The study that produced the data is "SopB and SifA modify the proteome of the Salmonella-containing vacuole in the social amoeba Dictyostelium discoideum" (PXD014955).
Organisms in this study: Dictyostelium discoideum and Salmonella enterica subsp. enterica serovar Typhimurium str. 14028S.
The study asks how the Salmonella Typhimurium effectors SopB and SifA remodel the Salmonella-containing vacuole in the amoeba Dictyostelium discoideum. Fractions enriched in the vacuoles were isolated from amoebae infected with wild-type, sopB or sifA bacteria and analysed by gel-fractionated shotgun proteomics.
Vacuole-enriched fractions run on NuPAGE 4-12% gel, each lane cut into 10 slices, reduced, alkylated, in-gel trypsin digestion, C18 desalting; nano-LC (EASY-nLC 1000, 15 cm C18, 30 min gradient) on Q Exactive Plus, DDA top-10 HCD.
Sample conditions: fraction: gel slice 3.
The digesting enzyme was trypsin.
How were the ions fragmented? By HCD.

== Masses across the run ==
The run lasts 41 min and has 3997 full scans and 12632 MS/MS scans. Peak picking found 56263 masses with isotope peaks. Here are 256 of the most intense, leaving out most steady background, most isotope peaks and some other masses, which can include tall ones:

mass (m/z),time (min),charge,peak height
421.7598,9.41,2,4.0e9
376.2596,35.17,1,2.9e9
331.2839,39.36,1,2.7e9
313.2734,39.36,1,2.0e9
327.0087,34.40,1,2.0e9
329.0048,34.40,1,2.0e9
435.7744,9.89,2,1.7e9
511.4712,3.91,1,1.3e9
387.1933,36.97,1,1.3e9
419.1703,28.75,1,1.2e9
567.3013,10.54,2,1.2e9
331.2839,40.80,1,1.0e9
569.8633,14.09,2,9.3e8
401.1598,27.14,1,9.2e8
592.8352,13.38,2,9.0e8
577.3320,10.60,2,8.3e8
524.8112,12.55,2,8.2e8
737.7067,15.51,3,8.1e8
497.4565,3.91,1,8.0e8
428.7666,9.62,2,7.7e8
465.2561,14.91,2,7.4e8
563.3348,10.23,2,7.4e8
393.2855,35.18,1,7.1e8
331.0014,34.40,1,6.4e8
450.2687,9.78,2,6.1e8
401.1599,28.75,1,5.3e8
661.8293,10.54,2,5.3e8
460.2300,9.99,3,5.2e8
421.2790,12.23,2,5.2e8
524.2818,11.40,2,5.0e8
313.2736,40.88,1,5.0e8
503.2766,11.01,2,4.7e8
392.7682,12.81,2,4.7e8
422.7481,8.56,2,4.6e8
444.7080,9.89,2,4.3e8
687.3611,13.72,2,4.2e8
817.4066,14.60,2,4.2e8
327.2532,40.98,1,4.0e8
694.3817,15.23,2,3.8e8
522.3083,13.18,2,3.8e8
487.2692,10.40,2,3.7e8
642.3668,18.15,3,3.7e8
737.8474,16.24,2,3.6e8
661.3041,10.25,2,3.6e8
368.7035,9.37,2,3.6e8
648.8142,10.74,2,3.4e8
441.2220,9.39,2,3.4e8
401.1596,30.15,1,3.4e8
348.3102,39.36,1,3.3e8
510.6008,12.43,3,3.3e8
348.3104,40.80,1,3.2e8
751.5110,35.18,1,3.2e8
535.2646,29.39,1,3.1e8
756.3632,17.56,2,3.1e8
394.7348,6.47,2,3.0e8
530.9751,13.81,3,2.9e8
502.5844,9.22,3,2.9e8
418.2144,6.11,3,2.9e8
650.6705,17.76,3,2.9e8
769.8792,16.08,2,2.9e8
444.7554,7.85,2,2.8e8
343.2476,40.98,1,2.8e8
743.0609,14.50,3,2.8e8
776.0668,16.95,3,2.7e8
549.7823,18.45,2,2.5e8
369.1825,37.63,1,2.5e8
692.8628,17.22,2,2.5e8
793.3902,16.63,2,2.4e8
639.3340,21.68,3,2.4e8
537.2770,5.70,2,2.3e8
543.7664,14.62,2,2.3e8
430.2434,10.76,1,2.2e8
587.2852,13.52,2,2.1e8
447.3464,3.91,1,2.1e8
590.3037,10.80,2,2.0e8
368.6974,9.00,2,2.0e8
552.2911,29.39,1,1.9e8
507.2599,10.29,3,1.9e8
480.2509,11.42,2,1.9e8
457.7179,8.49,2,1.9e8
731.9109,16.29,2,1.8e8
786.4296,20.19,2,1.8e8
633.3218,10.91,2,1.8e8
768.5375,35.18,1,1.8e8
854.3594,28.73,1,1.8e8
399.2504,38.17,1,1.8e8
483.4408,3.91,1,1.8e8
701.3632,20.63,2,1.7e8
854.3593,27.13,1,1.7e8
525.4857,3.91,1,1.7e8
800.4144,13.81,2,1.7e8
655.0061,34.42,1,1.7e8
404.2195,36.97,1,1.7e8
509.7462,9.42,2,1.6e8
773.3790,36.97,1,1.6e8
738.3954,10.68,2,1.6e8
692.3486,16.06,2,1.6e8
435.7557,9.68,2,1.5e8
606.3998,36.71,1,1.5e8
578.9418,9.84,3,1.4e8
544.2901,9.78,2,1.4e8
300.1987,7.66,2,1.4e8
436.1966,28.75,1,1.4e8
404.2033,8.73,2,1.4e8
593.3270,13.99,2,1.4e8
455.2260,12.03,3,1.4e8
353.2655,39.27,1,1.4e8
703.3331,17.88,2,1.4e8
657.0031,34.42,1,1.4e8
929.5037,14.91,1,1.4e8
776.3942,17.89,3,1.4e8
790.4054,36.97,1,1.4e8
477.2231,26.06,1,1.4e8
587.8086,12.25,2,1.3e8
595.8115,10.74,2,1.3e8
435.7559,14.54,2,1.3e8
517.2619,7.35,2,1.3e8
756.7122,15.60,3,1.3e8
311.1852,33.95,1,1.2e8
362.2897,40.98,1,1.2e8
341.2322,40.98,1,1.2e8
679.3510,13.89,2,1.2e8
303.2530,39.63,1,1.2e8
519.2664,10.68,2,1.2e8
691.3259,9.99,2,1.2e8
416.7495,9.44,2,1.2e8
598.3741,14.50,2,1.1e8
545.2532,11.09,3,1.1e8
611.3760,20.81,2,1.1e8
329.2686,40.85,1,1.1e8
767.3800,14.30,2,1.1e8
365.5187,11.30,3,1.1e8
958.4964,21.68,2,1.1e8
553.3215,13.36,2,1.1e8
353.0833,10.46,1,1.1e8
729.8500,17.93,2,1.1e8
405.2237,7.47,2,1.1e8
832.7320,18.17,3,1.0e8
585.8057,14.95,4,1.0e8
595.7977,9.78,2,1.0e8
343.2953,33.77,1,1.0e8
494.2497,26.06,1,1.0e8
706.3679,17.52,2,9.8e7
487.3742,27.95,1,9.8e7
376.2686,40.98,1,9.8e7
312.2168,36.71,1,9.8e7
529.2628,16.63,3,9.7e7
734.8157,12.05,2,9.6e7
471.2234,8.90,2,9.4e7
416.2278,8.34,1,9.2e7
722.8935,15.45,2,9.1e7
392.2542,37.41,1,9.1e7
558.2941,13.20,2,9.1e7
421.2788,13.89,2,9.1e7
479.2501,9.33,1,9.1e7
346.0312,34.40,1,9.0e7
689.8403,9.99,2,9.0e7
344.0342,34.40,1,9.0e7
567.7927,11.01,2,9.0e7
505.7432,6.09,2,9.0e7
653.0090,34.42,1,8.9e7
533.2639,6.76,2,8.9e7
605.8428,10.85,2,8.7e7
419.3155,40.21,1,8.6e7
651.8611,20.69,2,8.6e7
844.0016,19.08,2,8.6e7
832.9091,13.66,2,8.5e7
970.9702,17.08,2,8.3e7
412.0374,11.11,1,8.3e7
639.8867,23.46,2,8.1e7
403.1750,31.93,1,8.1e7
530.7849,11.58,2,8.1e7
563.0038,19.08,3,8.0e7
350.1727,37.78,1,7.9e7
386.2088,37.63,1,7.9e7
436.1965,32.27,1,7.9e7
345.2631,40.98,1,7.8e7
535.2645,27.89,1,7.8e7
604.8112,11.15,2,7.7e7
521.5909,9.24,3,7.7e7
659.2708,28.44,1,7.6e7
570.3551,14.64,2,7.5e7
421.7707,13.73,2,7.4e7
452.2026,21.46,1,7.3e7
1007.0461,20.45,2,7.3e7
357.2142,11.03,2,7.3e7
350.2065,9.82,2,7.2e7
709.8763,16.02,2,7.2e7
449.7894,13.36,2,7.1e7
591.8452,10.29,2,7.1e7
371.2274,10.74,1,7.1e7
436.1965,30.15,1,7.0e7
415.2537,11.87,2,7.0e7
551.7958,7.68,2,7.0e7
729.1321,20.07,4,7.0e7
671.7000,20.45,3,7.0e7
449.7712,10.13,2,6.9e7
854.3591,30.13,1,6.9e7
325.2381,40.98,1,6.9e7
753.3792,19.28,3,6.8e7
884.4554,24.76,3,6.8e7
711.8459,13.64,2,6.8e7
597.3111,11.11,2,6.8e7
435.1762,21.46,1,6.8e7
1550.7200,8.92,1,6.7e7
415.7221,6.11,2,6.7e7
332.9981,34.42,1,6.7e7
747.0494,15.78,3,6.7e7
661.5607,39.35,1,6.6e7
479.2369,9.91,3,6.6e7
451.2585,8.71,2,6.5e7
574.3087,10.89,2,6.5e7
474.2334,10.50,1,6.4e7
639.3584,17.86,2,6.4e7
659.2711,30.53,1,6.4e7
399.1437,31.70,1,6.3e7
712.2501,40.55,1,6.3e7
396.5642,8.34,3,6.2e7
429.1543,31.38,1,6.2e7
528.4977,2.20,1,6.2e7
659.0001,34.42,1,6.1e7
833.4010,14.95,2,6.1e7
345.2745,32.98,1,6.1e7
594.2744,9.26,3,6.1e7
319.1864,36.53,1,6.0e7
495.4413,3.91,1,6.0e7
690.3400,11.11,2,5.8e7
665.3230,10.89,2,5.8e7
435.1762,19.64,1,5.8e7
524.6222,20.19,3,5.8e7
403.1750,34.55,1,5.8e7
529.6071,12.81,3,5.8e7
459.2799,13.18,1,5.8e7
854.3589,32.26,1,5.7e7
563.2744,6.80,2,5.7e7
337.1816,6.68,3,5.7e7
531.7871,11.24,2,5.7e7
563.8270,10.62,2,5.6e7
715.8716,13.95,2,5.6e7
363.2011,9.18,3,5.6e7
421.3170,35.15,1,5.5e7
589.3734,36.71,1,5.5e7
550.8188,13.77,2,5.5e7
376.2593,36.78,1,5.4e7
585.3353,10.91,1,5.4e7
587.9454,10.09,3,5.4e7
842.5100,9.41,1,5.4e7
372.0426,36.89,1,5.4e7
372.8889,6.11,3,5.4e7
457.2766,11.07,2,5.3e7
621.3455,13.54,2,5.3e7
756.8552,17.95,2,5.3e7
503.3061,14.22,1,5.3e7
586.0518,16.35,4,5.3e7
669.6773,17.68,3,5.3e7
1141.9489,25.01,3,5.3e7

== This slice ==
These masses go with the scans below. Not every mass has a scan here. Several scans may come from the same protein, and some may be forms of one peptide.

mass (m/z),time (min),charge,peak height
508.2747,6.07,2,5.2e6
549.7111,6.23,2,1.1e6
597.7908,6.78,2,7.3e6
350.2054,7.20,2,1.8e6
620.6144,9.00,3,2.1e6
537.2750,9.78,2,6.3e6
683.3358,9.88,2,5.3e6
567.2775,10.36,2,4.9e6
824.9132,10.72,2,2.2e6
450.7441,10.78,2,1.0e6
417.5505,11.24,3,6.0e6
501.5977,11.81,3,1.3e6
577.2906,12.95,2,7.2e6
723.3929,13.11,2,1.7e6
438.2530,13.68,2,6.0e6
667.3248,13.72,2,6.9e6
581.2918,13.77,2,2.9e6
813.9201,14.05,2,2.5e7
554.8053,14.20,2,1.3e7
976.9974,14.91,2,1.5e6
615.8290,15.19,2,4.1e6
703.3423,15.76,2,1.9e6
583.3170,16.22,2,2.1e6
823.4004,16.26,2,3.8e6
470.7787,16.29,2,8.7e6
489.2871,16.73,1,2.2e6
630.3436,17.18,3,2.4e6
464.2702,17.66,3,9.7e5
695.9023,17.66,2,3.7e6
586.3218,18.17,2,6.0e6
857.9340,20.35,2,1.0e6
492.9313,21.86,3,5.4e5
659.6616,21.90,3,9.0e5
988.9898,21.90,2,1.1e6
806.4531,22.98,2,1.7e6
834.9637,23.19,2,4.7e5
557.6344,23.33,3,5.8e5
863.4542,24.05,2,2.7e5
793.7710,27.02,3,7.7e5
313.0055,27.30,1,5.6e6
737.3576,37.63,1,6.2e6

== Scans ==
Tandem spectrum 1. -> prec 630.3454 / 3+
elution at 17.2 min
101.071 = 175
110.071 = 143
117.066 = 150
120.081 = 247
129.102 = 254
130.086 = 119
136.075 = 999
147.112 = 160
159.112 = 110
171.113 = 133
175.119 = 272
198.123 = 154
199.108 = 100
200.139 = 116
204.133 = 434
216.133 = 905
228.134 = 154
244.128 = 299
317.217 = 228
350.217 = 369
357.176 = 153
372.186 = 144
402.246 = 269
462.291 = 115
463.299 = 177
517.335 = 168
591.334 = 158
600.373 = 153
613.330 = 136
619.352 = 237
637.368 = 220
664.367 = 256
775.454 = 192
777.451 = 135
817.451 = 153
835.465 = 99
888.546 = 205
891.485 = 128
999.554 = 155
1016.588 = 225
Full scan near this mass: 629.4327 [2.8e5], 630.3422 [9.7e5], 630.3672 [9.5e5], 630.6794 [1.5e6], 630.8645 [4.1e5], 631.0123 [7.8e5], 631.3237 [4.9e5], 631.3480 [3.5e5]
Proposed peptide: VLHISSPTYNIM[Oxidation]SILGK, firm
Matched peaks: 110.071 (imm. H); 129.102 (y1-18); 130.086 (y1-17); 136.075 (imm. Y); 147.112 (y1); 159.112 (y3^2); 171.113 (LG internal); 199.108 (PT internal); 200.139 (NI-28 internal); 204.133 (y2); 228.134 (NI internal); 317.217 (y3); 350.217 (b3); 463.299 (b4); 517.335 (y5); 600.373 (y6-64); 613.330 (b11^2); 619.352 (b6-18); 637.368 (b6); 664.367 (y6); 777.451 (y7); 817.451 (b8-18); 835.465 (b8); 891.485 (y8)

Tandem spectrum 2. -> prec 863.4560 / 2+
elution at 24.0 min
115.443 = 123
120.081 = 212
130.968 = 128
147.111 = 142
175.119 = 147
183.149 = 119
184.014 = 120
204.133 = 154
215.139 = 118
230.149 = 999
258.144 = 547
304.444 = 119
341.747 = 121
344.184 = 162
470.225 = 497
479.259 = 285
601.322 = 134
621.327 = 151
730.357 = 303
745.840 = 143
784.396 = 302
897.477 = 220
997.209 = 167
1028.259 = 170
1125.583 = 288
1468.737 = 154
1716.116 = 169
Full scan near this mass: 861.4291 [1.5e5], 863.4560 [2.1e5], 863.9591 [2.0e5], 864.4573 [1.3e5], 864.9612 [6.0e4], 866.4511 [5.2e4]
Proposed peptide: [Carbamidomethyl]-SITELEVLYAAFQGK, fair
Matched peaks: 120.081 (imm. F); 147.111 (y1); 204.133 (y2); 215.139 (IT internal); 230.149 (a2); 258.144 (b2); 470.225 (b4-18); 479.259 (y4); 601.322 (b5); 621.327 (y6); 730.357 (b6); 784.396 (y7); 897.477 (y8); 1125.583 (y10); 1468.737 (y13)

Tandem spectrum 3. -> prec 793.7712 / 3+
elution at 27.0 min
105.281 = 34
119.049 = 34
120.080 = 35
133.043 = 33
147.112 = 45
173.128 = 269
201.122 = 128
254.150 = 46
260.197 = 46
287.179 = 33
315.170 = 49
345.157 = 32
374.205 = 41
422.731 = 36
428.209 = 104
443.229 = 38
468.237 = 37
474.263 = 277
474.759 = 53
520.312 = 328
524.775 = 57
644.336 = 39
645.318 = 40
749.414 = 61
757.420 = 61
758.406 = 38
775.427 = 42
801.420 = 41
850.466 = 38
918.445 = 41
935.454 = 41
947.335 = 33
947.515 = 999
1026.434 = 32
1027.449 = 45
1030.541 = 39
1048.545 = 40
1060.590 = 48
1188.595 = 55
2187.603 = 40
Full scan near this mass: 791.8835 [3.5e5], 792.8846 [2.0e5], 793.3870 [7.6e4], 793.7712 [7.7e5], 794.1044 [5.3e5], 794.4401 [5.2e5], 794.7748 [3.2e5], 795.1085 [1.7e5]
Proposed peptide: TVANYLIC[Carbamidomethyl]LASLIPTTQPYLK, firm
Matched peaks: 133.043 (imm. C(cam)); 147.112 (y1); 173.128 (a2); 201.122 (b2); 254.150 (b3-18); 260.197 (y2); 345.157 (C[Carbamidomethyl]LA internal); 374.205 (PYL internal); 428.209 (PTTQ internal); 474.263 (y8^2); 520.312 (y4); 644.336 (b6-18); 645.318 (b6-17); 749.414 (y6); 757.420 (b7-18); 758.406 (b7-17); 775.427 (b7); 850.466 (y7); 918.445 (b8-17); 935.454 (b8); 947.515 (y8); 1030.541 (b9-18); 1048.545 (b9); 1060.590 (y9); 1188.595 (b11-18)

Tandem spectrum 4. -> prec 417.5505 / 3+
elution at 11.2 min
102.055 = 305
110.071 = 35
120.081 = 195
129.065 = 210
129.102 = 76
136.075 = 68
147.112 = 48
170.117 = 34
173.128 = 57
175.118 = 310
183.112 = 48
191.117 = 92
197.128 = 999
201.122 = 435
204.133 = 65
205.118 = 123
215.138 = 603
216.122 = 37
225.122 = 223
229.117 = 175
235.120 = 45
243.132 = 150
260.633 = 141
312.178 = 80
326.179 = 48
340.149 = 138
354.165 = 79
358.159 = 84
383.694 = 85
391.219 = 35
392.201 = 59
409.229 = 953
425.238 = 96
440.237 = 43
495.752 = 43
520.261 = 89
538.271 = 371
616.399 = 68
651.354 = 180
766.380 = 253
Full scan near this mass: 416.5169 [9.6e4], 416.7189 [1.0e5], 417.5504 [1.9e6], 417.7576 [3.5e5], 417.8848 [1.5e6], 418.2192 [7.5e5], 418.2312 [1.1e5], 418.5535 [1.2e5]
Proposed peptide: EIELDIEPHR, firm
Matched peaks: 102.055 (a1); 110.071 (imm. H); 175.118 (y1); 201.122 (LD-28 internal); 205.118 (y3^2); 215.138 (a2); 225.122 (b2-18); 229.117 (LD internal); 235.120 (PH internal); 243.132 (b2); 260.633 (y4-18^2); 312.178 (y2); 326.179 (y5^2); 340.149 (ELD-18 internal); 354.165 (b3-18); 358.159 (ELD internal); 383.694 (y6^2); 391.219 (y3-18); 392.201 (y3-17); 409.229 (y3); 440.237 (y7^2); 495.752 (y8-18^2); 520.261 (y4-18); 538.271 (y4); 651.354 (y5); 766.380 (y6)

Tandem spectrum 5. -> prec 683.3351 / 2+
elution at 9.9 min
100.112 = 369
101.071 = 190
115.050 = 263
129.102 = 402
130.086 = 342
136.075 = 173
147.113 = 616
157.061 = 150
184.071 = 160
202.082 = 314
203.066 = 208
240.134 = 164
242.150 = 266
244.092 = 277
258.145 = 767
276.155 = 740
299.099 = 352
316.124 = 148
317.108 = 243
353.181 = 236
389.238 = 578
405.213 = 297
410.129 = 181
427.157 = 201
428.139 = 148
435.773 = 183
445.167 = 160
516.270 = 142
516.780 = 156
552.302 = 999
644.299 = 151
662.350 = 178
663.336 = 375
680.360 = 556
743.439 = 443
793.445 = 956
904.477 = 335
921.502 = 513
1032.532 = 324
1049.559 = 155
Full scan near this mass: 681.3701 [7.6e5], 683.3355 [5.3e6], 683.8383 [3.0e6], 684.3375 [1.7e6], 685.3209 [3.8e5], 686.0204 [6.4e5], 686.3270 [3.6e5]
Proposed peptide: GGSDQQLQYIEK, firm
Matched peaks: 101.071 (imm. Q); 115.050 (b2); 129.102 (y1-18); 130.086 (y1-17); 136.075 (imm. Y); 147.113 (y1); 184.071 (b3-18); 202.082 (b3); 203.066 (SD internal); 242.150 (QL internal); 244.092 (DQ internal); 258.145 (y2-18); 276.155 (y2); 299.099 (b4-18); 317.108 (b4); 389.238 (y3); 405.213 (LQY internal); 427.157 (b5-18); 428.139 (b5-17); 445.167 (b5); 552.302 (y4); 662.350 (y5-18); 663.336 (y5-17); 680.360 (y5); 793.445 (y6); 904.477 (y7-17); 921.502 (y7); 1032.532 (y8-17); 1049.559 (y8)

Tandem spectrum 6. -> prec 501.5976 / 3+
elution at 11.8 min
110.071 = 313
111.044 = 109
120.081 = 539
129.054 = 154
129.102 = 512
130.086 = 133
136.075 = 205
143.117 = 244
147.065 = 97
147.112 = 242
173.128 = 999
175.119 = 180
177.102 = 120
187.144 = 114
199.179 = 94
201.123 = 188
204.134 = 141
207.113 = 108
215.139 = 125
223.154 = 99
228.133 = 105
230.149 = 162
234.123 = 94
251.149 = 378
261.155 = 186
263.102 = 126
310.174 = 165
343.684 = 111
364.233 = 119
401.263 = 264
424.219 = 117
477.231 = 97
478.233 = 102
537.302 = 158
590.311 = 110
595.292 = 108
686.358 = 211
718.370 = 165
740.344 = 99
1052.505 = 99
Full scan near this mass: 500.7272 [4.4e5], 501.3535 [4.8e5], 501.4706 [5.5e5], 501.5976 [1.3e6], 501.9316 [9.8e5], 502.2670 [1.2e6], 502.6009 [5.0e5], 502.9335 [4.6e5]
Proposed peptide: SLLHIC[Carbamidomethyl]NQLNYK, firm
Matched peaks: 110.071 (imm. H); 129.102 (y1-18); 130.086 (y1-17); 136.075 (imm. Y); 147.112 (y1); 173.128 (a2); 201.123 (b2); 310.174 (y2); 364.233 (LLH internal); 424.219 (y3); 537.302 (y4); 595.292 (y9^2)

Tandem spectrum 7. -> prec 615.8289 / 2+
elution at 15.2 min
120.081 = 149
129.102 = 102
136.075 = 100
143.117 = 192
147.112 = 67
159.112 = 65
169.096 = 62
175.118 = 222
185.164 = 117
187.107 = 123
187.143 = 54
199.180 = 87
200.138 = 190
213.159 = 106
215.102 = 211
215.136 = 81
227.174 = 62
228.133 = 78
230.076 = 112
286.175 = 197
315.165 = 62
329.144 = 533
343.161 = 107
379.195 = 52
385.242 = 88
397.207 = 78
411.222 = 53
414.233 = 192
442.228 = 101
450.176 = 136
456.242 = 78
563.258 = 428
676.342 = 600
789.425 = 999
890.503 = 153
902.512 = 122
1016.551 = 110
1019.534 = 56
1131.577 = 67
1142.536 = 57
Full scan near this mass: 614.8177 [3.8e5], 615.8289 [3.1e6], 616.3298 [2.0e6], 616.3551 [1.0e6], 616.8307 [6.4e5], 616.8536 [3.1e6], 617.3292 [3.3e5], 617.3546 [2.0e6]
Proposed peptide: VDNILILC[Carbamidomethyl]DR, firm
Matched peaks: 175.118 (y1); 187.107 (a2); 199.180 (IL-28 internal); 200.138 (NI-28 internal); 215.102 (b2); 227.174 (IL internal); 228.133 (NI internal); 230.076 (DN internal); 329.144 (b3); 343.161 (DNI internal); 414.233 (a4); 442.228 (b4); 450.176 (y3); 456.242 (DNIL internal); 563.258 (y4); 676.342 (y5); 789.425 (y6); 902.512 (y7); 1016.551 (y8); 1131.577 (y9)

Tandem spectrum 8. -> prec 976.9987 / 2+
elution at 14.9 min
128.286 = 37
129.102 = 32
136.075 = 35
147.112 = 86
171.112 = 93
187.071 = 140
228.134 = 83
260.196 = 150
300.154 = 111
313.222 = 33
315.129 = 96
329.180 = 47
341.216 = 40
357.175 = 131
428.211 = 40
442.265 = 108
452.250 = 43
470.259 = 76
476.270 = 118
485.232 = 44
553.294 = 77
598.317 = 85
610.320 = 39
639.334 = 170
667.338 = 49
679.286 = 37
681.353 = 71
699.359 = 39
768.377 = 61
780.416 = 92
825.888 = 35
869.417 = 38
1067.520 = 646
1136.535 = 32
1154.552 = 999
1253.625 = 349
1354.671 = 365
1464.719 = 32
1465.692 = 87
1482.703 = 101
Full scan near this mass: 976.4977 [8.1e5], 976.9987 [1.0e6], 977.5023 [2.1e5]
Proposed peptide: LGLGEQTVSPTTEYSELK with an M+1 precursor, firm
Matched peaks: 129.102 (y1-18); 136.075 (imm. Y); 147.112 (y1); 171.112 (b2); 187.071 (GE internal); 228.134 (GLG internal); 260.196 (y2); 300.154 (LGE internal); 313.222 (a4); 315.129 (GEQ internal); 329.180 (QTV internal); 341.216 (b4); 357.175 (GLGE internal); 428.211 (LGEQ internal); 442.265 (a5); 452.250 (b5-18); 470.259 (b5); 476.270 (y4); 598.317 (b6); 639.334 (y5); 681.353 (b7-18); 699.359 (b7); 768.377 (y6); 780.416 (b8-18); 825.888 (y15-18^2); 869.417 (y7); 1067.520 (y9); 1136.535 (y10-18); 1154.552 (y10); 1253.625 (y11); 1354.671 (y12); 1464.719 (y13-18); 1465.692 (y13-17)

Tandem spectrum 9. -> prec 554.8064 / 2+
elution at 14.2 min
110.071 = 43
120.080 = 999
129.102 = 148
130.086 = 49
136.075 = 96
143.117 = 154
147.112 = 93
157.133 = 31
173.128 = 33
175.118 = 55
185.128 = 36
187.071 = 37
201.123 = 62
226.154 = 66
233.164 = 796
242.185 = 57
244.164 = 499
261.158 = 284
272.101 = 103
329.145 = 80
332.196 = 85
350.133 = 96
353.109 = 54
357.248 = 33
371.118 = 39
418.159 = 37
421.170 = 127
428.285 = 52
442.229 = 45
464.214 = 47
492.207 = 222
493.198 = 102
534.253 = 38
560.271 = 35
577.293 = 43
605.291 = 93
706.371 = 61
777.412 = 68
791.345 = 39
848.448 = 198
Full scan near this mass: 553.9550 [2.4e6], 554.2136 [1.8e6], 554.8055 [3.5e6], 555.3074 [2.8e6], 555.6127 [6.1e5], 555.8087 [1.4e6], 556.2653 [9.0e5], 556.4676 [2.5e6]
Proposed peptide: FLAAYDAIPK, firm
Matched peaks: 120.080 (imm. F); 129.102 (y1-18); 130.086 (y1-17); 136.075 (imm. Y); 147.112 (y1); 157.133 (LA-28 internal); 185.128 (LA internal); 187.071 (DA internal); 226.154 (y2-18); 233.164 (a2); 244.164 (y2); 261.158 (b2); 332.196 (b3); 350.133 (AYD internal); 357.248 (y3); 421.170 (AAYD internal); 428.285 (y4); 706.371 (y6); 777.412 (y7); 848.448 (y8)

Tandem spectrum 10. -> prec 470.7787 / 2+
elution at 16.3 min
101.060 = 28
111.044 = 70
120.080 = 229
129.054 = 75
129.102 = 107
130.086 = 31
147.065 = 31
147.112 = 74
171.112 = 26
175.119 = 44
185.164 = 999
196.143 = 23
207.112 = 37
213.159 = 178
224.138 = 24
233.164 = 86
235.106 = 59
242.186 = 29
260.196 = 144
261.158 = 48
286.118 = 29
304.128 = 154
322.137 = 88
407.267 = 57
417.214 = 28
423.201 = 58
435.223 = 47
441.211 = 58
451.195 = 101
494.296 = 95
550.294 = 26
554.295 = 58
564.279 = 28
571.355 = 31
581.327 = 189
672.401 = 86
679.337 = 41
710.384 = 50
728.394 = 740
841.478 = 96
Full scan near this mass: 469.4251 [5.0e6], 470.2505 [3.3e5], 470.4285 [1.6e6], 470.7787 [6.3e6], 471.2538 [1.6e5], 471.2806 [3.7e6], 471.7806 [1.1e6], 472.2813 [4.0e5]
Proposed peptide: VIFSSFLK, firm
Matched peaks: 120.080 (imm. F); 129.102 (y1-18); 130.086 (y1-17); 147.112 (y1); 185.164 (a2); 207.112 (FS-28 internal); 213.159 (b2); 233.164 (IF-28 internal); 235.106 (FS internal); 242.186 (y2-18); 260.196 (y2); 261.158 (IF internal); 304.128 (FSS-18 internal); 322.137 (FSS internal); 407.267 (y3); 435.223 (IFSS internal); 494.296 (y4); 581.327 (y5); 710.384 (y6-18); 728.394 (y6); 841.478 (y7)

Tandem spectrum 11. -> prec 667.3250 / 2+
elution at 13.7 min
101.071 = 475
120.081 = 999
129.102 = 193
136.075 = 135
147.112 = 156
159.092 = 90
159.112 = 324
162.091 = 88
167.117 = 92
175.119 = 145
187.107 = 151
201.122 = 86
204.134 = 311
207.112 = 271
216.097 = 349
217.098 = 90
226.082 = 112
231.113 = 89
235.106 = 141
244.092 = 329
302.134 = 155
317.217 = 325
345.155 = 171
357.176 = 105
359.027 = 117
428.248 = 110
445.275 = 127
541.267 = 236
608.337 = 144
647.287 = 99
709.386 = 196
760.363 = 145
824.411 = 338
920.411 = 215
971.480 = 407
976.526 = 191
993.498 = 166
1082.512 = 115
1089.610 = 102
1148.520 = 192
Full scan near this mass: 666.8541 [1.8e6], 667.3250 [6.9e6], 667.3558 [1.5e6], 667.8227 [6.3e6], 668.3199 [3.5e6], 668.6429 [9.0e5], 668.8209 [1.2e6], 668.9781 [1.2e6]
Proposed peptide: FSQFDTYQLGK, firm
Matched peaks: 101.071 (imm. Q); 120.081 (imm. F); 129.102 (y1-18); 136.075 (imm. Y); 147.112 (y1); 187.107 (y2-17); 204.134 (y2); 207.112 (a2); 216.097 (SQ internal); 217.098 (b2-18); 235.106 (b2); 317.217 (y3); 345.155 (b3-18); 428.248 (y4-17); 445.275 (y4); 541.267 (y9-18^2); 608.337 (y5); 709.386 (y6); 824.411 (y7); 971.480 (y8); 1082.512 (y9-17)

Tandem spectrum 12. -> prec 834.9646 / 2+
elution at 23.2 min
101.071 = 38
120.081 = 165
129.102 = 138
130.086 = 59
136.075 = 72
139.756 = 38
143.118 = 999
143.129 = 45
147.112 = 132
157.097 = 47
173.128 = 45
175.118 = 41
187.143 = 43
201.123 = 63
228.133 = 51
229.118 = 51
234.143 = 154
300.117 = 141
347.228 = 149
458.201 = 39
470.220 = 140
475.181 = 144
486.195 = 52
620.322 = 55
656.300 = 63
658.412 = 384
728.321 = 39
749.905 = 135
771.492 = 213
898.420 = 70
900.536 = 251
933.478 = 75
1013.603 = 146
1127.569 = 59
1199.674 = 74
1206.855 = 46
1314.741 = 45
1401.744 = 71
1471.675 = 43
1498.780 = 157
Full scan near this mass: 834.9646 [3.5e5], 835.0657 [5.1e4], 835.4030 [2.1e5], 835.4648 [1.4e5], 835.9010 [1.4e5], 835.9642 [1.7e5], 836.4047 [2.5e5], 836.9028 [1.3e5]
Proposed peptide: [Carbamidomethyl]-IPSDWLELPTILSK, good
Matched peaks: 129.102 (y1-18); 130.086 (y1-17); 143.118 (a1); 147.112 (y1); 173.128 (LS-28 internal); 201.123 (LS internal); 234.143 (y2); 300.117 (PSD internal); 347.228 (y3); 470.220 (b4); 486.195 (PSDW internal); 656.300 (b5); 658.412 (y6); 728.321 (PSDWLE internal); 749.905 (y13^2); 771.492 (y7); 898.420 (b7); 900.536 (y8); 1013.603 (y9); 1314.741 (y11); 1401.744 (y12)

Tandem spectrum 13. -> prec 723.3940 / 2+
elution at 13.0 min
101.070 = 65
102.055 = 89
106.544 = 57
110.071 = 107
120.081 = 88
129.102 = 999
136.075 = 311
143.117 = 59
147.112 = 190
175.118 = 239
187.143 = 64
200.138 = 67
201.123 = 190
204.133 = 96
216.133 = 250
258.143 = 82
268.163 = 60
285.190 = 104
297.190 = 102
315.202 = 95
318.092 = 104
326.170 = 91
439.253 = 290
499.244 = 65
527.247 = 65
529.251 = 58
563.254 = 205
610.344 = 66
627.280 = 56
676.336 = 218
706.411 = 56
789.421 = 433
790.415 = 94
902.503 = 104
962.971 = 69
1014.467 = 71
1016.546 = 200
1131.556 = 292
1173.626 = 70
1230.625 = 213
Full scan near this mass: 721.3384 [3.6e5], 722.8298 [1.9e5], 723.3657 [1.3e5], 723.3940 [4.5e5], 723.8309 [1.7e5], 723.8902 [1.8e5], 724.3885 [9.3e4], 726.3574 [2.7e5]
Against scan 7, this peptide measures about 215.13 Da heavier. The peaks in common include scan 7's y1, y4, y5, y6, y7, y8 and y9.
Proposed peptide: SKVDNILILC[Carbamidomethyl]DR, firm
Matched peaks: 175.118 (y1); 216.133 (b2); 297.190 (b3-18); 315.202 (b3); 527.247 (b5-17); 563.254 (y4); 676.336 (y5); 789.421 (y6); 902.503 (y7); 1016.546 (y8); 1131.556 (y9); 1230.625 (y10)

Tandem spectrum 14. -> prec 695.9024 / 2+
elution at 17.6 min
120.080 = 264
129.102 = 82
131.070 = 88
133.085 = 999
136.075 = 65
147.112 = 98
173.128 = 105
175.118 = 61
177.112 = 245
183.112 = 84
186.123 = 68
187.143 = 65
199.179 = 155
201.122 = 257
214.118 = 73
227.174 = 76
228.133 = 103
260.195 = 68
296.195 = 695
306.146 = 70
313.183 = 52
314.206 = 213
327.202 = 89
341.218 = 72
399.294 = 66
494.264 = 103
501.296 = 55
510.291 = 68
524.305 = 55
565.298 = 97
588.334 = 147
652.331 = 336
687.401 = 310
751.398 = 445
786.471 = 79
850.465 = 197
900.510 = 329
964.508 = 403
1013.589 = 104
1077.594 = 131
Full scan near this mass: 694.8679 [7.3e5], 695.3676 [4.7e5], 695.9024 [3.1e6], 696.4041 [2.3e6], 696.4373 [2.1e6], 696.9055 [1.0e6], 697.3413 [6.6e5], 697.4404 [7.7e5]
Proposed peptide: LSLINVVSASM[Oxidation]IK, firm
Matched peaks: 129.102 (y1-18); 147.112 (y1); 173.128 (a2); 183.112 (b2-18); 186.123 (NV-28 internal); 199.179 (LI-28 internal); 201.122 (b2); 214.118 (NV internal); 227.174 (LI internal); 228.133 (IN internal); 260.195 (y2); 296.195 (b3-18); 313.183 (NVV internal); 314.206 (b3); 327.202 (INV internal); 341.218 (LIN internal); 494.264 (y4); 524.305 (b5-17); 565.298 (y5); 588.334 (y6-64); 652.331 (y6); 687.401 (y7-64); 751.398 (y7); 786.471 (y8-64); 850.465 (y8); 900.510 (y9-64); 964.508 (y9); 1013.589 (y10-64); 1077.594 (y10)

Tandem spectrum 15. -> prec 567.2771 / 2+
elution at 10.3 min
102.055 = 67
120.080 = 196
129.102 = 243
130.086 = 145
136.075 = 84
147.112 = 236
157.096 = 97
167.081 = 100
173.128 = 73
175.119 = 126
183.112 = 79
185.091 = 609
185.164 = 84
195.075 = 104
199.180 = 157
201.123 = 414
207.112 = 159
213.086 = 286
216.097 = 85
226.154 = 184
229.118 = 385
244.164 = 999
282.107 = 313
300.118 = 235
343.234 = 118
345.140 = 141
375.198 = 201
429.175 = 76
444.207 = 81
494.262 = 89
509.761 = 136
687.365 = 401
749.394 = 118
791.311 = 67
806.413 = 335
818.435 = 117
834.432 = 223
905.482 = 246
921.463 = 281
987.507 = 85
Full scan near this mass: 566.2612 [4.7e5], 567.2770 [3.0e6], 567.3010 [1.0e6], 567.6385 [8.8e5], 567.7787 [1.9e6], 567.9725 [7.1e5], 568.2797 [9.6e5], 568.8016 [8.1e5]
Proposed peptide: DPSFSQEVPK, firm
Matched peaks: 102.055 (imm. E); 120.080 (imm. F); 129.102 (y1-18); 130.086 (y1-17); 147.112 (y1); 185.091 (a2); 195.075 (b2-18); 201.123 (EV-28 internal); 213.086 (b2); 216.097 (SQ internal); 226.154 (y2-18); 229.118 (EV internal); 244.164 (y2); 282.107 (b3-18); 300.118 (b3); 343.234 (y3); 345.140 (SQE internal); 429.175 (b4-18); 444.207 (SQEV internal); 509.761 (y9^2); 687.365 (y6); 791.311 (b7); 834.432 (y7); 921.463 (y8)

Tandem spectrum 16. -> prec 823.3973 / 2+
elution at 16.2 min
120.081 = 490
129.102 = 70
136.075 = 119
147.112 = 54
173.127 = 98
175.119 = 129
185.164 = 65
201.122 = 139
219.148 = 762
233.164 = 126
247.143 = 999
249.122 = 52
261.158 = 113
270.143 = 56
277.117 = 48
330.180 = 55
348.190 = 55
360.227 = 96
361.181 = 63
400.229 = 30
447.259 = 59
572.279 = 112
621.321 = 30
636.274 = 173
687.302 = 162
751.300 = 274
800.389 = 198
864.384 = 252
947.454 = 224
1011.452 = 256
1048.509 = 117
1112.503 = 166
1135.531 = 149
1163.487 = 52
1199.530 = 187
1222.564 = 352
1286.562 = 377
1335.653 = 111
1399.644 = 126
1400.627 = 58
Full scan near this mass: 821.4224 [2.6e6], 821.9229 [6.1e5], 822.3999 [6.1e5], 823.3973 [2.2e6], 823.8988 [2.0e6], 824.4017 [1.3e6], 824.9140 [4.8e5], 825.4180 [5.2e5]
Proposed peptide: VFISSTFLDM[Oxidation]QGER, firm
Matched peaks: 120.081 (imm. F); 173.127 (IS-28 internal); 175.119 (y1); 201.122 (IS internal); 219.148 (a2); 233.164 (FI-28 internal); 247.143 (b2); 249.122 (TF internal); 261.158 (FI internal); 330.180 (FIS-18 internal); 348.190 (FIS internal); 360.227 (b3); 361.181 (y3); 447.259 (b4); 572.279 (y5-64); 636.274 (y5); 687.302 (y6-64); 751.300 (y6); 800.389 (y7-64); 864.384 (y7); 947.454 (y8-64); 1011.452 (y8); 1112.503 (y9); 1135.531 (y10-64); 1199.530 (y10); 1222.564 (y11-64); 1286.562 (y11); 1335.653 (y12-64); 1399.644 (y12)

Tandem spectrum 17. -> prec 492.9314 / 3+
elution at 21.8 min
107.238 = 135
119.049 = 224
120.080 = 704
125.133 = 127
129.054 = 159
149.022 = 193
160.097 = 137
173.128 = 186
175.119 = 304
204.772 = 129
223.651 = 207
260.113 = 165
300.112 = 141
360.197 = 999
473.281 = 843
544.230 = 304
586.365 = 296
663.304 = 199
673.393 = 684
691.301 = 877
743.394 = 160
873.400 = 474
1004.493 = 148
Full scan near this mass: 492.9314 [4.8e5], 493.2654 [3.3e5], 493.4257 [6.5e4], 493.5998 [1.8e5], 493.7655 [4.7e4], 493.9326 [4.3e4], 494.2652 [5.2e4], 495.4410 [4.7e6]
Proposed peptide: C[Pyro-carbamidomethyl]RPFFISLLGQR, fair
Matched peaks: 120.080 (imm. F); 175.119 (y1); 300.112 (b2); 360.197 (y3); 473.281 (y4); 544.230 (b4); 586.365 (y5); 663.304 (a5); 673.393 (y6); 691.301 (b5); 873.400 (b7-18); 1004.493 (b8)

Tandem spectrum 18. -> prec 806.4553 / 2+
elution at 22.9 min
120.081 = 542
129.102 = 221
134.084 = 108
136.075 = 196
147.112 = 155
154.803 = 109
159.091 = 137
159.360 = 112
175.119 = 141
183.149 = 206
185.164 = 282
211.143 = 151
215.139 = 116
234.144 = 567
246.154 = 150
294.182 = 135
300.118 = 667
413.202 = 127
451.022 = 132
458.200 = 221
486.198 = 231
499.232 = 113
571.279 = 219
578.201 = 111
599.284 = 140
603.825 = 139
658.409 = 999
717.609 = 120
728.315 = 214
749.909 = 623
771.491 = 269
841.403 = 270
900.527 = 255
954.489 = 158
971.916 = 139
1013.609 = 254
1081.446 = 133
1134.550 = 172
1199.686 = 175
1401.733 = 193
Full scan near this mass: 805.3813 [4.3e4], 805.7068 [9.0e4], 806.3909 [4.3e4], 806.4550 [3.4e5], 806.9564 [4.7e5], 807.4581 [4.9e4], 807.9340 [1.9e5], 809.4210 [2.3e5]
Compared with scan 12, the neutral mass is about 57.02 Da lighter. Shared peaks include scan 12's y1, y2, y6, y7, y8, y9, y12 and y13^2. Shifted by that mass: that scan's b4 to 413.202, b5 to 599.284, b7 to 841.403.
Proposed peptide: IPSDWLELPTILSK, firm
Matched peaks: 129.102 (y1-18); 147.112 (y1); 159.091 (imm. W); 183.149 (a2); 211.143 (b2); 215.139 (TI internal); 234.144 (y2); 300.118 (PSD internal); 413.202 (b4); 486.198 (PSDW internal); 571.279 (a5); 599.284 (b5); 658.409 (y6); 749.909 (y13^2); 771.491 (y7); 841.403 (b7); 900.527 (y8); 954.489 (b8); 1013.609 (y9); 1199.686 (y10); 1401.733 (y12)

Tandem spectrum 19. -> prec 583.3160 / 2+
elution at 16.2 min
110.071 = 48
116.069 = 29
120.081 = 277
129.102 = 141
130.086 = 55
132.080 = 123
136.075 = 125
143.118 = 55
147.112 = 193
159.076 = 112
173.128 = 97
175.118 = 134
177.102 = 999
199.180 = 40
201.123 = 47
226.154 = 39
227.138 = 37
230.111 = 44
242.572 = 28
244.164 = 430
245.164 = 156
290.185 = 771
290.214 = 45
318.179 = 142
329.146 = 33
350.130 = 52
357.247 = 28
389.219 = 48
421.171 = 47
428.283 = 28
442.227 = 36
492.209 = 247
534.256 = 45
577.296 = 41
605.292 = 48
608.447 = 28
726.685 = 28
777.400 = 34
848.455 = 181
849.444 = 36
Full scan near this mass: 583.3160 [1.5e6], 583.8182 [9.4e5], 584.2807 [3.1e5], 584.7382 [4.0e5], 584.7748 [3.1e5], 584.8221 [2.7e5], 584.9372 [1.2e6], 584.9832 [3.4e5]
Relative to scan 9, the neutral mass is about 57.02 Da heavier. The peaks in common include scan 9's y1, y2, y3, y4, y7 and y8. Moved by the same mass: that scan's b2 to 318.179, b3 to 389.219.
Proposed peptide: [Carbamidomethyl]-FLAAYDAIPK, fair
Matched peaks: 120.081 (imm. F); 129.102 (y1-18); 130.086 (y1-17); 136.075 (imm. Y); 147.112 (y1); 177.102 (a1); 226.154 (y2-18); 227.138 (y2-17); 244.164 (y2); 290.185 (a2); 318.179 (b2); 350.130 (AYD internal); 357.247 (y3); 389.219 (b3); 421.171 (AAYD internal); 428.283 (y4); 777.400 (y7); 848.455 (y8)

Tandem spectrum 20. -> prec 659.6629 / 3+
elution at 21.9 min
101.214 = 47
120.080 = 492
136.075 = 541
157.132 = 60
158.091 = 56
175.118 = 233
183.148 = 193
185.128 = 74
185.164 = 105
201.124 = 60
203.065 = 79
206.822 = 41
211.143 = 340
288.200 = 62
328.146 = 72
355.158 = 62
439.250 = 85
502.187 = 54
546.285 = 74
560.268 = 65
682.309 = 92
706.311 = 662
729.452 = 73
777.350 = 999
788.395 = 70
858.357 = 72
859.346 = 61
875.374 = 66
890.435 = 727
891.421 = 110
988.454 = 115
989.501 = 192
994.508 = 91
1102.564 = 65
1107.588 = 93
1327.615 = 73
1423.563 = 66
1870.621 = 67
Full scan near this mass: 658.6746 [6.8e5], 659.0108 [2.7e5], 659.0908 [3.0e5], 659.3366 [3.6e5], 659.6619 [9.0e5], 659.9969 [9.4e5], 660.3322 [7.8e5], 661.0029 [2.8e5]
Proposed peptide: SDANNPLYLVLAC[Carbamidomethyl]EELR, firm
Matched peaks: 136.075 (imm. Y); 157.132 (LA-28 internal); 158.091 (y1-17); 175.118 (y1); 183.148 (PL-28 internal); 185.128 (LA internal); 203.065 (b2); 211.143 (PL internal); 288.200 (y2); 502.187 (b5); 546.285 (y4); 706.311 (y5); 777.350 (y6); 858.357 (b8-17); 875.374 (b8); 890.435 (y7); 988.454 (b9); 989.501 (y8)

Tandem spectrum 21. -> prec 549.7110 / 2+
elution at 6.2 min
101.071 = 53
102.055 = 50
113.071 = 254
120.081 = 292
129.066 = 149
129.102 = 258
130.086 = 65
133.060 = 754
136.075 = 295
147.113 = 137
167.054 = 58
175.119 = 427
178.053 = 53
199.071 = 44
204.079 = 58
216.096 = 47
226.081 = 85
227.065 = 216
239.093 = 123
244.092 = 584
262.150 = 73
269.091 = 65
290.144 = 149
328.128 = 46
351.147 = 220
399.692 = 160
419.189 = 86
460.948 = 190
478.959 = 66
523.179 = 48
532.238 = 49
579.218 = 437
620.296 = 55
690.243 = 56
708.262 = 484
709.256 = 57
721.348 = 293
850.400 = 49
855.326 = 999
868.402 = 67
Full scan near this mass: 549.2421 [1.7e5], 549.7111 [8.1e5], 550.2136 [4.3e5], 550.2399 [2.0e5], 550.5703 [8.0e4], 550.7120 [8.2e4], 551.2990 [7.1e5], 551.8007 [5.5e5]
Proposed peptide: DQFEC[Carbamidomethyl]EDR, firm
Matched peaks: 101.071 (imm. Q); 102.055 (imm. E); 120.081 (imm. F); 175.119 (y1); 216.096 (a2); 226.081 (b2-18); 227.065 (b2-17); 244.092 (b2); 290.144 (y2); 419.189 (y3); 579.218 (y4); 690.243 (y5-18); 708.262 (y5); 855.326 (y6)

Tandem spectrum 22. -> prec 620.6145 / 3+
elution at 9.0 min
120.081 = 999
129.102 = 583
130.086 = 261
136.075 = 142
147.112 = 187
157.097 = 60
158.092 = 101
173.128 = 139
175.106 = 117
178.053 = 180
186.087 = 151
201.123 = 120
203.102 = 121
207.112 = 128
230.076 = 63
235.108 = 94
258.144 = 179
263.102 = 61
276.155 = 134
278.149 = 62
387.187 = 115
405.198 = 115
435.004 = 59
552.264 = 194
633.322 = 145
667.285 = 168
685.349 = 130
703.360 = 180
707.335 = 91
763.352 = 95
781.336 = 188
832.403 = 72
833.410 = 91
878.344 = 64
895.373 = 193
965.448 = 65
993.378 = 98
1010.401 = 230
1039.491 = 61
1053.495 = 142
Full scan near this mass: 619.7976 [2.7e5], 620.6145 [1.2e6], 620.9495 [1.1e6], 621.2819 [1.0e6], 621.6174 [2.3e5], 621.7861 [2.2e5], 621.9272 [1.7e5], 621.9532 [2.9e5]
Proposed peptide: TTKPTSSFDNNDFEEK, firm
Matched peaks: 120.081 (imm. F); 129.102 (y1-18); 130.086 (y1-17); 147.112 (y1); 157.097 (b3-18^2); 175.106 (a2); 203.102 (b2); 207.112 (SF-28 internal); 230.076 (DN internal); 235.108 (SF internal); 258.144 (y2-18); 263.102 (FD internal); 276.155 (y2); 387.187 (y3-18); 405.198 (y3); 552.264 (y4); 667.285 (y5); 685.349 (b7-18); 703.360 (b7); 781.336 (y6); 832.403 (b8-18); 833.410 (b8-17); 878.344 (y7-17); 895.373 (y7); 965.448 (b9); 993.378 (y8-17); 1010.401 (y8)

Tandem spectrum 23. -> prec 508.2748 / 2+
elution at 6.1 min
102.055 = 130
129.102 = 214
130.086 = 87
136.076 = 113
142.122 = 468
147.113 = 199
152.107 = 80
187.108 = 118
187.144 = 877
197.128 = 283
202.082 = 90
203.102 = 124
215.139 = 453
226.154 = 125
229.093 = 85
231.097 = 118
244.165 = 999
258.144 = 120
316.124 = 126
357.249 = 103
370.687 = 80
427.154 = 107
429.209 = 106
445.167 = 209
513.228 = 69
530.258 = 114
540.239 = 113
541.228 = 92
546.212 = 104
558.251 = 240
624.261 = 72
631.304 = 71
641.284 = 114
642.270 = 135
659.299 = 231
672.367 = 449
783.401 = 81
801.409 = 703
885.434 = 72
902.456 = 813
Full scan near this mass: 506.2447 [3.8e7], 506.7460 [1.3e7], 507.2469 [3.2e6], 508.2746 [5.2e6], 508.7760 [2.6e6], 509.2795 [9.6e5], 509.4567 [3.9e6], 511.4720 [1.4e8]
Proposed peptide: ITESNNIPK, firm
Matched peaks: 102.055 (imm. E); 129.102 (y1-18); 130.086 (y1-17); 147.113 (y1); 187.144 (a2); 197.128 (b2-18); 202.082 (SN internal); 203.102 (TE-28 internal); 215.139 (b2); 226.154 (y2-18); 229.093 (NN internal); 231.097 (TE internal); 244.165 (y2); 316.124 (SNN internal); 357.249 (y3); 429.209 (SNNI internal); 445.167 (ESNN internal); 631.304 (a6); 641.284 (b6-18); 642.270 (b6-17); 659.299 (b6); 672.367 (y6); 783.401 (y7-18); 801.409 (y7); 885.434 (y8-17); 902.456 (y8)

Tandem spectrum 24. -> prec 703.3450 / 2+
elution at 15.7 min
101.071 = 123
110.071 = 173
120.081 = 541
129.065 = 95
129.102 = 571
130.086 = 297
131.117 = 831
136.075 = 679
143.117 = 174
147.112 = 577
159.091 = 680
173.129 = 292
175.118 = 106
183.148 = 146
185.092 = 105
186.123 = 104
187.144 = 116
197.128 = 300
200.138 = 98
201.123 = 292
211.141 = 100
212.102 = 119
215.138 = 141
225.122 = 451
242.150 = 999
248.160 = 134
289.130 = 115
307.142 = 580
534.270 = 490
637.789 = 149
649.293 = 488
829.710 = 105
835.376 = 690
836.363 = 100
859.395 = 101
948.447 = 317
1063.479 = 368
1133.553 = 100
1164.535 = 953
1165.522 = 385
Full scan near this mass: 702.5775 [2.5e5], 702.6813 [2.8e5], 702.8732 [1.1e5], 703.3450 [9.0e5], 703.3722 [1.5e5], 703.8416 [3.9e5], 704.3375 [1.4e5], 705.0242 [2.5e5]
Proposed peptide: IQTDLWDNIC[Carbamidomethyl]K, firm
Matched peaks: 101.071 (imm. Q); 129.102 (y1-18); 130.086 (y1-17); 147.112 (y1); 159.091 (imm. W); 225.122 (b2-17); 242.150 (b2); 289.130 (y2-18); 307.142 (y2); 534.270 (y4); 637.789 (y10-18^2); 649.293 (y5); 835.376 (y6); 948.447 (y7); 1063.479 (y8); 1164.535 (y9)

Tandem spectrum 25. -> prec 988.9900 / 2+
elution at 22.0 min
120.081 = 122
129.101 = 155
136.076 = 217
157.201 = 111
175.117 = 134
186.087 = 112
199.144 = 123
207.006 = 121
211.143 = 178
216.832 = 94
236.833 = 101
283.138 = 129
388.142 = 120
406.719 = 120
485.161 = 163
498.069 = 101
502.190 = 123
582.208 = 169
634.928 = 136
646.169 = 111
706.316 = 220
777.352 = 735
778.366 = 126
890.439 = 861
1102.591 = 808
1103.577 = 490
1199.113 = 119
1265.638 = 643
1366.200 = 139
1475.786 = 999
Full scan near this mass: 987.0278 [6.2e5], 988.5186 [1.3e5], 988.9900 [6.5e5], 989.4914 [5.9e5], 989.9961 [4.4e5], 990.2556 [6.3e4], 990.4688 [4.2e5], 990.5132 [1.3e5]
The same neutral mass as scan 20, in a different charge state and at about the same time. The peaks in common include scan 20's b5, y1, y5, y6 and y7.
Proposed peptide: SDANNPLYLVLAC[Carbamidomethyl]EELR, firm
Matched peaks: 136.076 (imm. Y); 175.117 (y1); 186.087 (AN internal); 211.143 (PL internal); 388.142 (b4); 485.161 (b5-17); 502.190 (b5); 582.208 (b6-17); 706.316 (y5); 777.352 (y6); 890.439 (y7); 1102.591 (y9); 1265.638 (y10); 1475.786 (y12)

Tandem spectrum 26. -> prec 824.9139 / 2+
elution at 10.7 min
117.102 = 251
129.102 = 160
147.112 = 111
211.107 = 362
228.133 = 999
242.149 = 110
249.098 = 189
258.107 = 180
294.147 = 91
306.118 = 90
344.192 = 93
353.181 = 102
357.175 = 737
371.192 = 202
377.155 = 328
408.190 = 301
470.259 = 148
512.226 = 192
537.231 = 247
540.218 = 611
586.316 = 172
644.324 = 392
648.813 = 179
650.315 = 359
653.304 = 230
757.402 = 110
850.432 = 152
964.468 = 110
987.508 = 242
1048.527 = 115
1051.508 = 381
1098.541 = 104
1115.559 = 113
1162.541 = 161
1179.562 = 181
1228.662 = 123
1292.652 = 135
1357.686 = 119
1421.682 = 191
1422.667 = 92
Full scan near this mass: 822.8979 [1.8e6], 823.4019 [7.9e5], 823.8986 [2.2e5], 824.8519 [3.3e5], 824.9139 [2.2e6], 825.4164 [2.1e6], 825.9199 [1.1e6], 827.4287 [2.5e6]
Proposed peptide: VQELQSNSILENM[Oxidation]K, firm
Matched peaks: 129.102 (y1-18); 147.112 (y1); 211.107 (b2-17); 228.133 (b2); 242.149 (LQ internal); 258.107 (QE internal); 294.147 (y2); 344.192 (y3-64); 353.181 (QEL-18 internal); 357.175 (b3); 371.192 (QEL internal); 408.190 (y3); 470.259 (b4); 537.231 (y4); 586.316 (y5-64); 650.315 (y5); 850.432 (y7); 964.468 (y8); 987.508 (y9-64); 1051.508 (y9); 1115.559 (y10-64); 1162.541 (y10-17); 1179.562 (y10); 1292.652 (y11); 1357.686 (y12-64); 1421.682 (y12)

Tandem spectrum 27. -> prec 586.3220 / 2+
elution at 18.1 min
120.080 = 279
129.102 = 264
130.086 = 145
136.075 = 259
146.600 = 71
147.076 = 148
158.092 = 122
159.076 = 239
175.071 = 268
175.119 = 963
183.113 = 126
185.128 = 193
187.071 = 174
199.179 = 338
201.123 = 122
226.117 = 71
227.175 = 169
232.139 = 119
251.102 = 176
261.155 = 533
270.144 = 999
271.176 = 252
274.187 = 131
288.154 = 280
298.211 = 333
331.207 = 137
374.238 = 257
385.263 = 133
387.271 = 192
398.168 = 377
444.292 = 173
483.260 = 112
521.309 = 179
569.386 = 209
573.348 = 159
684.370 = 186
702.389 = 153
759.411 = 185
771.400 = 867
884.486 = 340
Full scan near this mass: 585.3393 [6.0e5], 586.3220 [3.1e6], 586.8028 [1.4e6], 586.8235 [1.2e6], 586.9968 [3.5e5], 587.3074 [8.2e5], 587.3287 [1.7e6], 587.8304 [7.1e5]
Proposed peptide: SSLISYFINK, firm
Matched peaks: 120.080 (imm. F); 129.102 (y1-18); 130.086 (y1-17); 136.075 (imm. Y); 147.076 (a2); 175.071 (b2); 183.113 (SL-18 internal); 199.179 (LI-28 internal); 201.123 (SL internal); 227.175 (LI internal); 251.102 (SY internal); 261.155 (y2); 270.144 (b3-18); 288.154 (b3); 374.238 (y3); 398.168 (SYF internal); 521.309 (y4); 684.370 (y5); 771.400 (y6); 884.486 (y7)

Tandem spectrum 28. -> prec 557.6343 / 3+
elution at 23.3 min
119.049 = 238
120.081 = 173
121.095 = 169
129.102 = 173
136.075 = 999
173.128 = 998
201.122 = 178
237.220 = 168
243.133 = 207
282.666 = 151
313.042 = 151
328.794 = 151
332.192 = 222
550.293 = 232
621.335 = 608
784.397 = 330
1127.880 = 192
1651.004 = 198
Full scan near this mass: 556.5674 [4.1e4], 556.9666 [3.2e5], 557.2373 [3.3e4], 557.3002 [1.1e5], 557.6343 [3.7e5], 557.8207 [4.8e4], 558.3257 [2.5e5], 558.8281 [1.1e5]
Proposed peptide: SITELEVLYAAFQGK with an M+2 precursor, good
Matched peaks: 120.081 (imm. F); 129.102 (y1-18); 136.075 (imm. Y); 173.128 (a2); 201.122 (b2); 243.133 (EL internal); 332.192 (y3); 550.293 (y5); 621.335 (y6); 784.397 (y7)

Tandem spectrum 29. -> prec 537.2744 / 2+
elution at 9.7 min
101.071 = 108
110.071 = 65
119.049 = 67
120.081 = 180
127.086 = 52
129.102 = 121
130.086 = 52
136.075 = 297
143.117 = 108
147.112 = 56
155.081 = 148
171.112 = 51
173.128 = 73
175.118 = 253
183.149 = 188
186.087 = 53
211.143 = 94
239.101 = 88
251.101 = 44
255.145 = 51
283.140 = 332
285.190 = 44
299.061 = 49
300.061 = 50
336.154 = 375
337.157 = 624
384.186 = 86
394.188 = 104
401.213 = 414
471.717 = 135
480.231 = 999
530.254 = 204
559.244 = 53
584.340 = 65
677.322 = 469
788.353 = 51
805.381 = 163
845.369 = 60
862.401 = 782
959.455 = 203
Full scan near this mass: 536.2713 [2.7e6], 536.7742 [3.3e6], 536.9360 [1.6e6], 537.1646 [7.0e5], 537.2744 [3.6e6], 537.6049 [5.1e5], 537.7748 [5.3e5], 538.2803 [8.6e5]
Proposed peptide: LPGQFEPER with an M+1 precursor, firm
Matched peaks: 101.071 (imm. Q); 120.081 (imm. F); 127.086 (PG-28 internal); 155.081 (PG internal); 175.118 (y1); 183.149 (a2); 186.087 (GQ internal); 211.143 (b2); 283.140 (PGQ internal); 384.186 (y3-17); 394.188 (y6-18^2); 401.213 (y3); 471.717 (y8-17^2); 480.231 (y8^2); 530.254 (y4); 559.244 (PGQFE internal); 677.322 (y5); 788.353 (y6-17); 805.381 (y6); 845.369 (y7-17); 862.401 (y7); 959.455 (y8)

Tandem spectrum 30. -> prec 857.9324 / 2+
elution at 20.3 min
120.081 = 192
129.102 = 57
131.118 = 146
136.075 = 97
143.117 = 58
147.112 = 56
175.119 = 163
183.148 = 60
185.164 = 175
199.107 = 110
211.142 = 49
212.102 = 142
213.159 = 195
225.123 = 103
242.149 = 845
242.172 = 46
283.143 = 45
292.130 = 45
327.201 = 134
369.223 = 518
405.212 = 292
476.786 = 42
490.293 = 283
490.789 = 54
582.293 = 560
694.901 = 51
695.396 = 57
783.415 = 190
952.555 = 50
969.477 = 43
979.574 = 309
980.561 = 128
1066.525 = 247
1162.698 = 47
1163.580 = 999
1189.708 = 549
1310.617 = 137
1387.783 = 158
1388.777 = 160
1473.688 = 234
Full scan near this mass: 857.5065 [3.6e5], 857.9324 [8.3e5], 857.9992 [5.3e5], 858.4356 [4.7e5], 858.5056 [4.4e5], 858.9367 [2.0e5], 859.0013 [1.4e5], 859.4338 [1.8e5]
Proposed peptide: IQYFPPADLFANYR, firm
Matched peaks: 120.081 (imm. F); 136.075 (imm. Y); 175.119 (y1); 225.123 (b2-17); 242.149 (b2); 292.130 (QY internal); 405.212 (b3); 582.293 (y10^2); 783.415 (y6); 969.477 (y8); 1066.525 (y9); 1163.580 (y10)

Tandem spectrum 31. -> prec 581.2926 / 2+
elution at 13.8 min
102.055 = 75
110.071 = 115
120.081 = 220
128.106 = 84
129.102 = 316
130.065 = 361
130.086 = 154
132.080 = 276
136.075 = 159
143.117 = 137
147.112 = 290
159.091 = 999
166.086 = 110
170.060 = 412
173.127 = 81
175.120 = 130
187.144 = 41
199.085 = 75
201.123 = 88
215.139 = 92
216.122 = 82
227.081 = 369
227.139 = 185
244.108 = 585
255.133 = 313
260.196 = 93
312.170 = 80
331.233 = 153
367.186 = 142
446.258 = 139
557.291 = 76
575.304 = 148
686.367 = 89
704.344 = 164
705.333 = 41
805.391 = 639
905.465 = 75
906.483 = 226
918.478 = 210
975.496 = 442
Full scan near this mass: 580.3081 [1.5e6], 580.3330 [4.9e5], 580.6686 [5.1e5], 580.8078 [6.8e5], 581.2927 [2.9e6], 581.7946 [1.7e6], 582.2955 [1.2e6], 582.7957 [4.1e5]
Proposed peptide: WGITEEDALK, firm
Matched peaks: 102.055 (imm. E); 129.102 (y1-18); 130.086 (y1-17); 147.112 (y1); 159.091 (imm. W); 187.144 (IT-28 internal); 215.139 (IT internal); 244.108 (b2); 260.196 (y2); 331.233 (y3); 446.258 (y4); 557.291 (y5-18); 575.304 (y5); 704.344 (y6); 805.391 (y7); 918.478 (y8); 975.496 (y9)

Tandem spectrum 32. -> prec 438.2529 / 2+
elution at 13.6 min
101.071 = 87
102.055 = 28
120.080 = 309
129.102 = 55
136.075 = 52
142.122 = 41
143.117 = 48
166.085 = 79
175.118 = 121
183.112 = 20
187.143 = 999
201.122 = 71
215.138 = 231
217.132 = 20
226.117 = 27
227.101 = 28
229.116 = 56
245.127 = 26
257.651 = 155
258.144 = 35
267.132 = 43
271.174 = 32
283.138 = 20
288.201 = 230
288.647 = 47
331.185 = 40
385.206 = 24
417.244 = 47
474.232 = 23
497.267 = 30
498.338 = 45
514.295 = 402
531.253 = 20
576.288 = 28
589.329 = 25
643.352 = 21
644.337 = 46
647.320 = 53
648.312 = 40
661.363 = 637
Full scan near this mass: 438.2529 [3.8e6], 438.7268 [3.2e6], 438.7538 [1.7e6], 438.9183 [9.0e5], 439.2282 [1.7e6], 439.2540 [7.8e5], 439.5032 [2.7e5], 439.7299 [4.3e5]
Proposed peptide: TIFPELR, firm
Matched peaks: 102.055 (imm. E); 120.080 (imm. F); 175.118 (y1); 187.143 (a2); 215.138 (b2); 217.132 (FP-28 internal); 227.101 (PE internal); 245.127 (FP internal); 257.651 (y4^2); 271.174 (y2-17); 288.201 (y2); 331.185 (y5^2); 417.244 (y3); 497.267 (y4-17); 514.295 (y4); 643.352 (y5-18); 644.337 (y5-17); 661.363 (y5)

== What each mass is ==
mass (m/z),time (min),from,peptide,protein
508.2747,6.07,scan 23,ITESNNIPK,WD40 repeat-containing protein (Q54CB5)
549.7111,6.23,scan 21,DQFEC[Carbamidomethyl]EDR,WD40 repeat-containing protein (Q54CB5)
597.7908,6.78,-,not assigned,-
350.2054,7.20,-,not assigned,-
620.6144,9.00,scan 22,TTKPTSSFDNNDFEEK,WD40 repeat-containing protein (Q54CB5)
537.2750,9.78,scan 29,LPGQFEPER with an M+1 precursor,WD40 repeat-containing protein (Q54CB5)
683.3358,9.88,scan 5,GGSDQQLQYIEK,WD40 repeat-containing protein (Q54CB5)
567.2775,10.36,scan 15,DPSFSQEVPK,WD40 repeat-containing protein (Q54CB5)
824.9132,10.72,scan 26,VQELQSNSILENM[Oxidation]K,WD40 repeat-containing protein (Q54CB5)
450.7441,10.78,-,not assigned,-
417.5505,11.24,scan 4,EIELDIEPHR,WD40 repeat-containing protein (Q54CB5)
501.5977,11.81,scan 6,SLLHIC[Carbamidomethyl]NQLNYK,WD40 repeat-containing protein (Q54CB5)
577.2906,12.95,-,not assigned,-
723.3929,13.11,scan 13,SKVDNILILC[Carbamidomethyl]DR,WD40 repeat-containing protein (Q54CB5)
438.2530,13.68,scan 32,TIFPELR,WD40 repeat-containing protein (Q54CB5)
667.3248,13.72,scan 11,FSQFDTYQLGK,WD40 repeat-containing protein (Q54CB5)
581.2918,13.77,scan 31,WGITEEDALK,WD40 repeat-containing protein (Q54CB5)
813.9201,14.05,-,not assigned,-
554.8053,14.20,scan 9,FLAAYDAIPK,WD40 repeat-containing protein (Q54CB5)
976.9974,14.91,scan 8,LGLGEQTVSPTTEYSELK with an M+1 precursor,WD40 repeat-containing protein (Q54CB5)
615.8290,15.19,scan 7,VDNILILC[Carbamidomethyl]DR,WD40 repeat-containing protein (Q54CB5)
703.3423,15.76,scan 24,IQTDLWDNIC[Carbamidomethyl]K,WD40 repeat-containing protein (Q54CB5)
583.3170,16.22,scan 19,[Carbamidomethyl]-FLAAYDAIPK (uncertain),"WD40 repeat-containing protein (Q54CB5), if the peptide is right"
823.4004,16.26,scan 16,VFISSTFLDM[Oxidation]QGER,WD40 repeat-containing protein (Q54CB5)
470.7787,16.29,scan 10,VIFSSFLK,WD40 repeat-containing protein (Q54CB5)
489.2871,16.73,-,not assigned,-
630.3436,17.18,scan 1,VLHISSPTYNIM[Oxidation]SILGK,WD40 repeat-containing protein (Q54CB5)
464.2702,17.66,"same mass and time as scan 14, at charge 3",LSLINVVSASM[Oxidation]IK,WD40 repeat-containing protein (Q54CB5)
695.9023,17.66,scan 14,LSLINVVSASM[Oxidation]IK,WD40 repeat-containing protein (Q54CB5)
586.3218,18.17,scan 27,SSLISYFINK,WD40 repeat-containing protein (Q54CB5)
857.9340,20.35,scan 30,IQYFPPADLFANYR,WD40 repeat-containing protein (Q54CB5)
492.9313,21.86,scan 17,C[Pyro-carbamidomethyl]RPFFISLLGQR (uncertain),"WD40 repeat-containing protein (Q54CB5), if the peptide is right"
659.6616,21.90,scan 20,SDANNPLYLVLAC[Carbamidomethyl]EELR,WD40 repeat-containing protein (Q54CB5)
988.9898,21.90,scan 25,SDANNPLYLVLAC[Carbamidomethyl]EELR,WD40 repeat-containing protein (Q54CB5)
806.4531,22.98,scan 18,IPSDWLELPTILSK,WD40 repeat-containing protein (Q54CB5)
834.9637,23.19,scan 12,[Carbamidomethyl]-IPSDWLELPTILSK,WD40 repeat-containing protein (Q54CB5)
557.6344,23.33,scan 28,SITELEVLYAAFQGK with an M+2 precursor,WD40 repeat-containing protein (Q54CB5)
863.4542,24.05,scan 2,[Carbamidomethyl]-SITELEVLYAAFQGK (uncertain),"WD40 repeat-containing protein (Q54CB5), if the peptide is right"
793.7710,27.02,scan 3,TVANYLIC[Carbamidomethyl]LASLIPTTQPYLK,WD40 repeat-containing protein (Q54CB5)
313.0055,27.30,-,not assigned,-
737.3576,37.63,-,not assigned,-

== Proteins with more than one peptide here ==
- Scans 1, 3, 4, 5, 6, 7, 8, 9, 10, 11, 12, 13, 14, 15, 16, 18, 20, 21, 22, 23, 24, 25, 26, 27, 28, 29, 30, 31 and 32: 27 peptides of WD40 repeat-containing protein (DDB_G0293070, Q54CB5). These scans cover residues 47-62, 95-107, 151-171, 180-202, 212-222, 268-284, 298-306, 387-396, 412-425, 509-522, 557-578, 637-648, 703-716, 722-728, 745-754, 806-820, 833-842, 846-853, 904-914, 1007-1016, 1052-1089 and 1197-1213 of its 2430 residues. Scans 2, 17 and 19 may belong here too.